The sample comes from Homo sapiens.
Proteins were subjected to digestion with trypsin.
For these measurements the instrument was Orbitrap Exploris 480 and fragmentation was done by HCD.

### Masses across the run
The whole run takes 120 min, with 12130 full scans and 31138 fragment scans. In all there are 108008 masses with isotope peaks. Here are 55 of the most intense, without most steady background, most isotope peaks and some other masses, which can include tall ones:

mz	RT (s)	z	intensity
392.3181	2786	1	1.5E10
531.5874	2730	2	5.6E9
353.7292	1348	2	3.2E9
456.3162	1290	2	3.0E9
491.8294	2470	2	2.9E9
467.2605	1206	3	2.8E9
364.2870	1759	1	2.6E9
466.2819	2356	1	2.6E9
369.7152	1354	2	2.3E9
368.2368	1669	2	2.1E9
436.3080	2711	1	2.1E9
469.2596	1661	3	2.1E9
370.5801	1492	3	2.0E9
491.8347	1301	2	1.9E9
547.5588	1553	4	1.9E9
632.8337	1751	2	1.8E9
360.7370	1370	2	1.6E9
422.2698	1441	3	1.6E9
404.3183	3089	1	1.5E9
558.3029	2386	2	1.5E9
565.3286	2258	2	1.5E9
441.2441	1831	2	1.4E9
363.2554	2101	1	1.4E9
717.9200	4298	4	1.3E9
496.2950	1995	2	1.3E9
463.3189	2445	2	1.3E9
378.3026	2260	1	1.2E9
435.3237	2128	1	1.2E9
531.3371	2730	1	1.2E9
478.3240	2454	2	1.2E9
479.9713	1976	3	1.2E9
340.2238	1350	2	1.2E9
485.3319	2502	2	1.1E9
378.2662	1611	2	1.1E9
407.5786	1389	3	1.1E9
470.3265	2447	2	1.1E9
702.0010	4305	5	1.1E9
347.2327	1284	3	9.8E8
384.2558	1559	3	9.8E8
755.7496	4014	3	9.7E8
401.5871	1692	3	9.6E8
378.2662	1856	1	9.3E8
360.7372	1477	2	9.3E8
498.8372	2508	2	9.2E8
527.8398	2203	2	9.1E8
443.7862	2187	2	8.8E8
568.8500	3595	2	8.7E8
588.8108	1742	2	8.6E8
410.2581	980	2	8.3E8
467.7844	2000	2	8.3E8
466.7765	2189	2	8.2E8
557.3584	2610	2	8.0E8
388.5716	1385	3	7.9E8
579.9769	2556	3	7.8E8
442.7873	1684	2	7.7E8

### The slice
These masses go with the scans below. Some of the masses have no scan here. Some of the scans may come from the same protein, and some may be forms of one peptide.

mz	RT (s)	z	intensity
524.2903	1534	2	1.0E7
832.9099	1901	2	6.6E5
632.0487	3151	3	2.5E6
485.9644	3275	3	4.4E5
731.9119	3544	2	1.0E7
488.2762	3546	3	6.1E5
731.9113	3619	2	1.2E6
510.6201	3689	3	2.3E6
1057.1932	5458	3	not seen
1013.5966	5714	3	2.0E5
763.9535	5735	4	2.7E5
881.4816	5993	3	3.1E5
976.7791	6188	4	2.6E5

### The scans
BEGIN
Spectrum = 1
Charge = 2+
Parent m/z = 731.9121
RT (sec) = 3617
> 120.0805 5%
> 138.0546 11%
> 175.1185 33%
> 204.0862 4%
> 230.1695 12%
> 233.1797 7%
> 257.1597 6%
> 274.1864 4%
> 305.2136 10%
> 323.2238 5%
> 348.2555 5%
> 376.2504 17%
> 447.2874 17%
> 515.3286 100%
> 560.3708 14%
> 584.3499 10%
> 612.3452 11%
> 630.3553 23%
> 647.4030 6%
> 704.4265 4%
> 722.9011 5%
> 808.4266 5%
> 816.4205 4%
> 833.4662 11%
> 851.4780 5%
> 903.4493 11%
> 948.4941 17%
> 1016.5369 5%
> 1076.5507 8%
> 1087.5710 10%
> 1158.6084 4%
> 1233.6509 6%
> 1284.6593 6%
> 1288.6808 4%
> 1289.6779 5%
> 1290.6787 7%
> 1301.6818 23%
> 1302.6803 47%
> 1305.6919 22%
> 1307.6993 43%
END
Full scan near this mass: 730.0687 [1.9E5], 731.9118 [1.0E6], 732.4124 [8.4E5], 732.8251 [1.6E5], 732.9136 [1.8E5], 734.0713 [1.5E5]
Candidate peptides:
1) [+304.2071]-AAISGEN[+0.9840]AGLVR: 99%
Source protein: Inter-alpha-trypsin inhibitor heavy chain H1 (ITIH1, P19827)
Peaks accounted for: {"y1": 175.1185, "y2-NH3": 257.1597, "y2": 274.1864, "cleaved tag": 305.2136, "a1": 348.2555, "b1": 376.2504, "b2": 447.2874, "y5": 515.3286, "b3": 560.3708, "y6": 630.3553, "b4": 647.4030, "b5": 704.4265, "parent-H2O++": 722.9011, "y8": 816.4205, "b6": 833.4662, "y9": 903.4493, "b7": 948.4941, "y10": 1016.5369, "b9": 1076.5507, "y11": 1087.5710}

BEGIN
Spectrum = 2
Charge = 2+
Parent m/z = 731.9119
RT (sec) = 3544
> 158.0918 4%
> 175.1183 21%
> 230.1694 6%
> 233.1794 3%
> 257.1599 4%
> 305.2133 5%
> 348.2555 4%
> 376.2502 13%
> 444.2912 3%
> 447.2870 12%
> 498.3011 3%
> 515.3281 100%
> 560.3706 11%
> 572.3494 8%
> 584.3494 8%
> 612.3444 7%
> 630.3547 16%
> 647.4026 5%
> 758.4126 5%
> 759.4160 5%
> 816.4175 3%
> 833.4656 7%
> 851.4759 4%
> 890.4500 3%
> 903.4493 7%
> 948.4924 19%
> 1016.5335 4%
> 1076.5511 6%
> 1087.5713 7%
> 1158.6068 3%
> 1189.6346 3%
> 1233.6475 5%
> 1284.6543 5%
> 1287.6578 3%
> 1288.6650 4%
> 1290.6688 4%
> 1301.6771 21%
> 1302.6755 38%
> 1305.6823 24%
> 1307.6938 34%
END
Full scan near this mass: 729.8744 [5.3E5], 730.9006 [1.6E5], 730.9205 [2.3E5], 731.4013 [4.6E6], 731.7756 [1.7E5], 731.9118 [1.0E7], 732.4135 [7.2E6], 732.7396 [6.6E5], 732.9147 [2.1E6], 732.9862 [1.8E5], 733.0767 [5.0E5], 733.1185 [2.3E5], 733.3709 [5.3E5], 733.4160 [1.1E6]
Same precursor as scan 1. The peaks in common include scan 1's b9, y1, y5, y6, y8, y9, y10 and y11.
Candidate peptides:
1) [+304.2071]-AAISGEN[+0.9840]AGLVR: 99%
Source protein: Inter-alpha-trypsin inhibitor heavy chain H1 (ITIH1, P19827)
Peaks accounted for: {"y1-NH3": 158.0918, "y1": 175.1183, "y2-NH3": 257.1599, "cleaved tag": 305.2133, "a1": 348.2555, "b1": 376.2502, "y4": 444.2912, "b2": 447.2870, "y5-NH3": 498.3011, "y5": 515.3281, "b3": 560.3706, "y6": 630.3547, "b4": 647.4026, "y8": 816.4175, "b6": 833.4656, "y9": 903.4493, "b7": 948.4924, "y10": 1016.5335, "b9": 1076.5511, "y11": 1087.5713, "b10": 1189.6346}

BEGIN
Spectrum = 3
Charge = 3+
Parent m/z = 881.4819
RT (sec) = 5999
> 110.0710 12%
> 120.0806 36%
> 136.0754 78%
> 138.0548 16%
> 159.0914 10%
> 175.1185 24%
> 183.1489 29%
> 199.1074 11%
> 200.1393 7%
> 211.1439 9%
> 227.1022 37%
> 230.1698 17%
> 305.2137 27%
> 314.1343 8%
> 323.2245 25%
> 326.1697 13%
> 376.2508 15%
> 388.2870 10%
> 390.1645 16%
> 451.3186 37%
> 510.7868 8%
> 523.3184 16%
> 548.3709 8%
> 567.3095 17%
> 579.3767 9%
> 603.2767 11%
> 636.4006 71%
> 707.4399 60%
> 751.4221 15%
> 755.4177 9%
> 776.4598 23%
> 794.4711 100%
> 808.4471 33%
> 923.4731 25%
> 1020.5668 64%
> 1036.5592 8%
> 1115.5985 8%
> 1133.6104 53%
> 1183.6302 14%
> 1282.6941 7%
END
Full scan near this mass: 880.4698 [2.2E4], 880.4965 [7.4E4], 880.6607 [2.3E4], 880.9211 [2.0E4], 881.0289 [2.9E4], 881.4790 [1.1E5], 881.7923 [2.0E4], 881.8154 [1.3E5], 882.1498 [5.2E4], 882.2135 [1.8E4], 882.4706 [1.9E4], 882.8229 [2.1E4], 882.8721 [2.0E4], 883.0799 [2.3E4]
Candidate peptides:
1) [+304.2071]-AFLASPEYVNLPIN[+0.9840]GN[+0.9840]GK[+304.2071]Q: 90%
2) [+304.2071]-AFLASPEYVNLPIN[+0.9840]GNGK[+304.2071]Q[+0.9840]: 10%
Source protein: Glutathione S-transferase P (GSTP1, P09211)
Fragments explained for the first candidate: {"F immonium": 120.0806, "Y immonium": 136.0754, "int. LP-CO": 183.1489, "int. PE-CO": 199.1074, "int. LP": 211.1439, "int. PE": 227.1022, "cleaved tag": 305.2137, "int. SPE": 314.1343, "int. PIN[+0.9840]": 326.1697, "b1": 376.2508, "int. PEY": 390.1645, "b2": 523.3184, "y8++": 567.3095, "y2": 579.3767, "int. PEYVN": 603.2767, "b3": 636.4006, "b4": 707.4399, "y4": 751.4221, "b5-H2O": 776.4598, "b5": 794.4711, "y5": 808.4471, "y6": 923.4731, "b7": 1020.5668, "y7": 1036.5592, "y8": 1133.6104, "b8": 1183.6302, "b9": 1282.6941}

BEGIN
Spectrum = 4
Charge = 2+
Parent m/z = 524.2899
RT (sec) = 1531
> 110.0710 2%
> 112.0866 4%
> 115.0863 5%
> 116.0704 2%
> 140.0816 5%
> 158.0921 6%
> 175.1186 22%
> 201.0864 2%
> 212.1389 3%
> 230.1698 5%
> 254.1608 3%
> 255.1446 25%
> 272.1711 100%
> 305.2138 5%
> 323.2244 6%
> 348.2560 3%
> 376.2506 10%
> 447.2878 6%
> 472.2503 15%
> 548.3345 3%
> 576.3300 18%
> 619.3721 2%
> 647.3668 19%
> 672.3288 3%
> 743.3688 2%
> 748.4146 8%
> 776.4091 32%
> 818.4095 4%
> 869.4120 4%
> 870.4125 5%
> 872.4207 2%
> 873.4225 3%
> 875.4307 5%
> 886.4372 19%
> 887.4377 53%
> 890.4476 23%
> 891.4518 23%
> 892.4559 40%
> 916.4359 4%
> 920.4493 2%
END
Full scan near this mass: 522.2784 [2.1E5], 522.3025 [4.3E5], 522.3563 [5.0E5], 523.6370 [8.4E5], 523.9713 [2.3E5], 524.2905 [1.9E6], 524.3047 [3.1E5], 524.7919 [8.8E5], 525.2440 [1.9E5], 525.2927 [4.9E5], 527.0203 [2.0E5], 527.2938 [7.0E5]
Candidate peptides:
1) [+304.2071]-AAEAEPR: 98%
Source protein: Eukaryotic translation initiation factor 3 subunit B (EIF3B, P55884)
Peaks accounted for: {"R-NH3 immonium": 112.0866, "y1-NH3": 158.0921, "y1": 175.1186, "int. AE": 201.0864, "y2-H2O": 254.1608, "y2-NH3": 255.1446, "y2": 272.1711, "cleaved tag": 305.2138, "a1": 348.2560, "b1": 376.2506, "b2": 447.2878, "y4": 472.2503, "a3": 548.3345, "b3": 576.3300, "a4": 619.3721, "b4": 647.3668, "y6": 672.3288, "a5": 748.4146, "b5": 776.4091}

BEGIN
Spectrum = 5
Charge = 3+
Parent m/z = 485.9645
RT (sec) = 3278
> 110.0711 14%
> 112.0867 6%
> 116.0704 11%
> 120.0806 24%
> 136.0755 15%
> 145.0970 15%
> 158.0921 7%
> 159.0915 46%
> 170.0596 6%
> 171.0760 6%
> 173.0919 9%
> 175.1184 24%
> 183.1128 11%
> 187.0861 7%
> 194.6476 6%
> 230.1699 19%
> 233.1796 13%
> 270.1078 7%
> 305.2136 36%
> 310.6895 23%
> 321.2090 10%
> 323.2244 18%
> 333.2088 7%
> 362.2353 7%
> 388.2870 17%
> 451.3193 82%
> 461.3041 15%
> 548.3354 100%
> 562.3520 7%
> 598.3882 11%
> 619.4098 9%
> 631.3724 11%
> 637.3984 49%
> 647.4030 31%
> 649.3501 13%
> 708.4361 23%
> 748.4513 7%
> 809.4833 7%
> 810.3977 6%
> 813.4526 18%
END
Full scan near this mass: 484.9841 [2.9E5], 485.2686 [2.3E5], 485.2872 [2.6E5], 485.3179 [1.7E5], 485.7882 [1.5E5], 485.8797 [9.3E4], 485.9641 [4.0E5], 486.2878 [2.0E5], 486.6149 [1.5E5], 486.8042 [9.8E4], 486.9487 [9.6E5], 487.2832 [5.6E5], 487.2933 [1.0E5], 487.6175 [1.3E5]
Candidate peptides:
1) DK[+304.2071]VTAWK[+304.2071]: 98%
Source protein: Inter-alpha-trypsin inhibitor heavy chain H1 (ITIH1, P19827)
Peaks accounted for: {"int. TA-CO": 145.0970, "W immonium": 159.0915, "int. TA": 173.0919, "cleaved tag": 305.2136, "y2-NH3++": 310.6895, "y1": 451.3193, "b2": 548.3354, "a3": 619.4098, "y2": 637.3984, "b3": 647.4030, "y3": 708.4361, "b4": 748.4513, "y4": 809.4833}

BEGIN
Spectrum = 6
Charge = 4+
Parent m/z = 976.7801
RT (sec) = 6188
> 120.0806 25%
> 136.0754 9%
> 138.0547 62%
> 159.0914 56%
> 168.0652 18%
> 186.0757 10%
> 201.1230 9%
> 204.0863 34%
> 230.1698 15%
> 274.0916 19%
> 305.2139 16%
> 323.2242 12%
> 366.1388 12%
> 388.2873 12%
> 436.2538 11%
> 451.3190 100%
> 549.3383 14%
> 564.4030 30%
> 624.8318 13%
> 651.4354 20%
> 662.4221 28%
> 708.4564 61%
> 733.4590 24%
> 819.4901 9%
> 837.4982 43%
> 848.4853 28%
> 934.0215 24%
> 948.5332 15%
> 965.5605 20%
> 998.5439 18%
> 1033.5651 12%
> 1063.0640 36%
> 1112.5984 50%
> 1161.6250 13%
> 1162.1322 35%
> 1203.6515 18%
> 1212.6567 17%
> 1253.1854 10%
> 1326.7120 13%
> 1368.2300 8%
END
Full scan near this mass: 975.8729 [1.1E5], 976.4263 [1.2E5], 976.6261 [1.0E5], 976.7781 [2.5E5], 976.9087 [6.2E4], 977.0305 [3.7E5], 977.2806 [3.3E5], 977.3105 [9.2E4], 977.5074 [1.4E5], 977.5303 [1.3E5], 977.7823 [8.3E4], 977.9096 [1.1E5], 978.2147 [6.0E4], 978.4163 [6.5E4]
Candidate peptides:
1) [+304.2071]-MLLADQGQSWK[+304.2071]EEVVTVETWQEGSLK[+304.2071]: 99%
Source protein: Glutathione S-transferase P (GSTP1, P09211)
Peaks accounted for: {"W immonium": 159.0914, "int. VT": 201.1230, "cleaved tag": 305.2139, "b1": 436.2538, "y1": 451.3190, "b2": 549.3383, "y2": 564.4030, "y3": 651.4354, "b3": 662.4221, "y4": 708.4564, "b4": 733.4590, "y5-H2O": 819.4901, "y5": 837.4982, "b5": 848.4853, "b11++": 934.0215, "y6-NH3": 948.5332, "y6": 965.5605, "b12++": 998.5439, "b7": 1033.5651, "b13++": 1063.0640, "b14++": 1112.5984, "b8": 1161.6250, "b15++": 1162.1322, "b16-H2O++": 1203.6515, "b16++": 1212.6567, "b17-H2O++": 1253.1854, "b18++": 1326.7120, "b19-H2O++": 1368.2300}

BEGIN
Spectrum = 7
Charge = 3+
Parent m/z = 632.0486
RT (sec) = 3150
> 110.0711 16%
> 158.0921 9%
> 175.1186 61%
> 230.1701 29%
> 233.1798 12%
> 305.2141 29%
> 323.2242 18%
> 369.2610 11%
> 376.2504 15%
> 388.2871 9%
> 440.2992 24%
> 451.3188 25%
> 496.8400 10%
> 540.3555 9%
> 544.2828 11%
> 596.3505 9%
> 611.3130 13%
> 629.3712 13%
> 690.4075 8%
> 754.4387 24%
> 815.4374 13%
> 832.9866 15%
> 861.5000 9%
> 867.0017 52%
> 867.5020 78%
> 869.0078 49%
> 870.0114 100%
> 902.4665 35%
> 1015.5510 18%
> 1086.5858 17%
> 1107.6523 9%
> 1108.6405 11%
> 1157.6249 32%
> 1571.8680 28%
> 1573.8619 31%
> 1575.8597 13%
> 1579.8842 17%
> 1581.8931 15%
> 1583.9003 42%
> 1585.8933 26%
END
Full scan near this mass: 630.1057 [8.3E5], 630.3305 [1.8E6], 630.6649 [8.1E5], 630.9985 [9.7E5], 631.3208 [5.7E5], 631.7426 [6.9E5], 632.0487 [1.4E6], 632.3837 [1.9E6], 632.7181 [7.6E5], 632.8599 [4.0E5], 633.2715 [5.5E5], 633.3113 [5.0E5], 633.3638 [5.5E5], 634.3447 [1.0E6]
Candidate peptides:
1) [+304.2071]-K[+304.2071]AAISGENAGLVR: 99%
Source protein: Inter-alpha-trypsin inhibitor heavy chain H1 (ITIH1, P19827)
Peaks accounted for: {"y1-NH3": 158.0921, "y1": 175.1186, "cleaved tag": 305.2141, "b1++": 369.2610, "b3++": 440.2992, "b4++": 496.8400, "b5++": 540.3555, "y6": 629.3712, "b8++": 690.4075, "b10++": 754.4387, "y8": 815.4374, "y9": 902.4665, "y10": 1015.5510, "y11": 1086.5858, "y12": 1157.6249}

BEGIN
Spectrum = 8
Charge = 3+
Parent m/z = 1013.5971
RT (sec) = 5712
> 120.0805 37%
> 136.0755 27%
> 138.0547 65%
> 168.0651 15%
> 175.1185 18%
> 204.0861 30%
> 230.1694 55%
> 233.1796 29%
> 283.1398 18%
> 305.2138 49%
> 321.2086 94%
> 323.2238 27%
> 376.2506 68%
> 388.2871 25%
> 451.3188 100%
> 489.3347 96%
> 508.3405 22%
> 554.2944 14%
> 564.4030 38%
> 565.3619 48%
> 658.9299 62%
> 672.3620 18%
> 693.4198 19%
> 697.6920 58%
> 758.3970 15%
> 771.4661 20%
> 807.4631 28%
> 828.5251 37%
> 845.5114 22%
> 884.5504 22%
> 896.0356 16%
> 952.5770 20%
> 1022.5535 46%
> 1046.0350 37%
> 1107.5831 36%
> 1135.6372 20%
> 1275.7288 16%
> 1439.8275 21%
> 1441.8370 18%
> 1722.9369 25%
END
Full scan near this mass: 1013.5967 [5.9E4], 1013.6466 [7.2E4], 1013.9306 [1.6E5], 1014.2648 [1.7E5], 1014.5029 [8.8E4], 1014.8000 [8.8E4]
Candidate peptides:
1) [+304.2071]-ALPGQLK[+304.2071]PFETLLSQNQGGK[+304.2071]: 99%
Source protein: Glutathione S-transferase P (GSTP1, P09211)
Peaks accounted for: {"F immonium": 120.0805, "int. PGQ": 283.1398, "cleaved tag": 305.2138, "b1": 376.2506, "y1": 451.3188, "b2": 489.3347, "y2": 508.3405, "y3": 565.3619, "b7++": 658.9299, "y4": 693.4198, "b5": 771.4661, "y5": 807.4631, "int. PGQLK[+304.2071]": 828.5251, "b10++": 845.5114, "b6": 884.5504, "b11++": 896.0356, "b12++": 952.5770, "y7": 1022.5535, "y8": 1135.6372, "y18++": 1275.7288, "y13": 1722.9369}

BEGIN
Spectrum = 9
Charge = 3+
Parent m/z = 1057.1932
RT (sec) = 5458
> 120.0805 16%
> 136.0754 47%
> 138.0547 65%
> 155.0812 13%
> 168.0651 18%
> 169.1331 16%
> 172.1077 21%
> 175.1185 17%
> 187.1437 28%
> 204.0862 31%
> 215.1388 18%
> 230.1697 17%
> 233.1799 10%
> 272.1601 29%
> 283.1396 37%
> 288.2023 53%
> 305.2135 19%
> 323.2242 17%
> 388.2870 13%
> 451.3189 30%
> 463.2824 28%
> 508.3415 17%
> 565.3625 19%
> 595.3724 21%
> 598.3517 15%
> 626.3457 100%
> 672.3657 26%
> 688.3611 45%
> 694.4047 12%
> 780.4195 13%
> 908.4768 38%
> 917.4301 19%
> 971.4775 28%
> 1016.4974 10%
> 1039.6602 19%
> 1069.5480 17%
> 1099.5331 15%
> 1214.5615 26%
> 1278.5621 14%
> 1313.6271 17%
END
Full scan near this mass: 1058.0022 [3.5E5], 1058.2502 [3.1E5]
Candidate peptides:
1) TLGLYGK[+304.2071]DQQEAALVDM[+15.9949]VNDGVEDLR: 85%
Source protein: Glutathione S-transferase P (GSTP1, P09211)
Peaks accounted for: {"Y immonium": 136.0754, "y1": 175.1185, "a2": 187.1437, "b2": 215.1388, "b3": 272.1601, "y2": 288.2023, "cleaved tag": 305.2135, "y6": 688.3611, "y8": 917.4301, "y9": 1016.4974, "y10-CH4SO": 1099.5331, "y11-CH4SO": 1214.5615, "y11": 1278.5621, "y12-CH4SO": 1313.6271}

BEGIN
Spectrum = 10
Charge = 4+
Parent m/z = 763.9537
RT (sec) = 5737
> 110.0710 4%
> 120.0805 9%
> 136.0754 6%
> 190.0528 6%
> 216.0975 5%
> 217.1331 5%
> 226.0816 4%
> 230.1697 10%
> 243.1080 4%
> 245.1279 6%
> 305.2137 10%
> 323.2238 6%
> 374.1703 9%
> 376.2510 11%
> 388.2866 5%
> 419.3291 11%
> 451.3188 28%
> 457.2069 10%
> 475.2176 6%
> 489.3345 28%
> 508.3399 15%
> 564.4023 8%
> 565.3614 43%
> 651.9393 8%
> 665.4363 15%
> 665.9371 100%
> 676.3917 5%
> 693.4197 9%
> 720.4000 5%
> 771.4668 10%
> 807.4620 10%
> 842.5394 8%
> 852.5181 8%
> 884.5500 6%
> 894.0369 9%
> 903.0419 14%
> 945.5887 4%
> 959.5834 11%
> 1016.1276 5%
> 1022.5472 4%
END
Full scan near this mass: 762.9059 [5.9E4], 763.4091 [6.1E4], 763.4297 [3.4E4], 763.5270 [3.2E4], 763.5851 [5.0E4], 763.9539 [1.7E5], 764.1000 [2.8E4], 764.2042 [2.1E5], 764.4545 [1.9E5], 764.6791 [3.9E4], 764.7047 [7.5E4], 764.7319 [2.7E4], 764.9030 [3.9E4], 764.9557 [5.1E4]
Relative to scan 8, the neutral mass is about 14.02 Da heavier. The peaks in common include that scan's b5, b6, y1, y2, y3, y4, y5 and y7. Shifted by that mass, divided by the ion's charge: scan 8's b10++ to 852.5181, b11++ to 903.0419, b12++ to 959.5834.
Candidate peptides:
1) [+304.2071]-ALPGQLK[+304.2071]PFE[+14.0157]TLLSQNQGGK[+304.2071]: 80%
Source protein: Glutathione S-transferase P (GSTP1, P09211), if the peptide is right
Peaks accounted for: {"F immonium": 120.0805, "int. SQ": 216.0975, "int. PF-CO": 217.1331, "int. QN": 243.1080, "int. PF": 245.1279, "cleaved tag": 305.2137, "b1": 376.2510, "y1": 451.3188, "b2": 489.3345, "y2": 508.3399, "y3": 565.3614, "y4-NH3": 676.3917, "y4": 693.4197, "b5": 771.4668, "y5": 807.4620, "b10++": 852.5181, "b6": 884.5500, "b11-H2O++": 894.0369, "b11++": 903.0419, "b12++": 959.5834, "b13++": 1016.1276, "y7": 1022.5472}

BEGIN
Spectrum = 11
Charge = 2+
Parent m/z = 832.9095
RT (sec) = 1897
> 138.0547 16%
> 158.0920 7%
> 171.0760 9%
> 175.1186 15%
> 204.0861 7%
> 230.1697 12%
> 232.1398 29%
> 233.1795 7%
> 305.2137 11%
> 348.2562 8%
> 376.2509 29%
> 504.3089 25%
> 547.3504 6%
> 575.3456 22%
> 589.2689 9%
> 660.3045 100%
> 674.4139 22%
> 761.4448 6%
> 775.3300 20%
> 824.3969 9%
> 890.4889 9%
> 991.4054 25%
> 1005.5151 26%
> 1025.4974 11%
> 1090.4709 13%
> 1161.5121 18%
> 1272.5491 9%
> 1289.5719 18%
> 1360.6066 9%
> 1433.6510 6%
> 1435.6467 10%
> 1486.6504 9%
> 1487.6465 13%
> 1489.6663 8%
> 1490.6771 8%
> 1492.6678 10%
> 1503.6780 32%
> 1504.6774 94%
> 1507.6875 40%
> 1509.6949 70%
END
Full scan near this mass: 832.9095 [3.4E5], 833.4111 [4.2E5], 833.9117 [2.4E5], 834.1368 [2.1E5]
Candidate peptides:
1) [+304.2071]-AQAVSEDAGGNEGR: 99%
Source protein: Eukaryotic translation initiation factor 3 subunit B (EIF3B, P55884)
Peaks accounted for: {"y1-NH3": 158.0920, "y1": 175.1186, "y2": 232.1398, "cleaved tag": 305.2137, "a1": 348.2562, "b1": 376.2509, "b2": 504.3089, "a3": 547.3504, "b3": 575.3456, "y6": 589.2689, "y7": 660.3045, "b4": 674.4139, "b5": 761.4448, "y8": 775.3300, "parent-NH3++": 824.3969, "b6": 890.4889, "y10": 991.4054, "b7": 1005.5151, "y11": 1090.4709, "y12": 1161.5121, "y13-NH3": 1272.5491, "y13": 1289.5719}

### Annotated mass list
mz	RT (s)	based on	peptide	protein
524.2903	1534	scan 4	[+304.2071]-AAEAEPR	EIF3B
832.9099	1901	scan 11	[+304.2071]-AQAVSEDAGGNEGR	EIF3B
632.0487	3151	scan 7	[+304.2071]-K[+304.2071]AAISGENAGLVR	ITIH1
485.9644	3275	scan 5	DK[+304.2071]VTAWK[+304.2071]	ITIH1
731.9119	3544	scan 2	[+304.2071]-AAISGEN[+0.9840]AGLVR	ITIH1
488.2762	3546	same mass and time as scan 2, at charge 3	[+304.2071]-AAISGEN[+0.9840]AGLVR	ITIH1
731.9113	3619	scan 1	[+304.2071]-AAISGEN[+0.9840]AGLVR	ITIH1
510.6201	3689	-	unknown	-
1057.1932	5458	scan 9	TLGLYGK[+304.2071]DQQEAALVDM[+15.9949]VNDGVEDLR	GSTP1
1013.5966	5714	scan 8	[+304.2071]-ALPGQLK[+304.2071]PFETLLSQNQGGK[+304.2071]	GSTP1
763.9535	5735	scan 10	[+304.2071]-ALPGQLK[+304.2071]PFE[+14.0157]TLLSQNQGGK[+304.2071] (uncertain)	GSTP1, if the peptide is right
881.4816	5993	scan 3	[+304.2071]-AFLASPEYVNLPIN[+0.9840]GN[+0.9840]GK[+304.2071]Q (site uncertain)	GSTP1
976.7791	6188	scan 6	[+304.2071]-MLLADQGQSWK[+304.2071]EEVVTVETWQEGSLK[+304.2071]	GSTP1

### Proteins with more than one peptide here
- Scans 1, 2, 5 and 7: 3 peptides of Inter-alpha-trypsin inhibitor heavy chain H1 (ITIH1, P19827). These scans cover residues 115-121 and 125-137 of its 911 residues.
- Scans 3, 6, 8 and 9: 4 peptides of Glutathione S-transferase P (GSTP1, P09211). These scans cover residues 20-45, 76-101, 122-141 and 192-210 of its 210 residues. Scan 10 may belong here too.
- Scans 4 and 11: 2 peptides of Eukaryotic translation initiation factor 3 subunit B (EIF3B, P55884). These scans cover residues 121-141 of its 814 residues.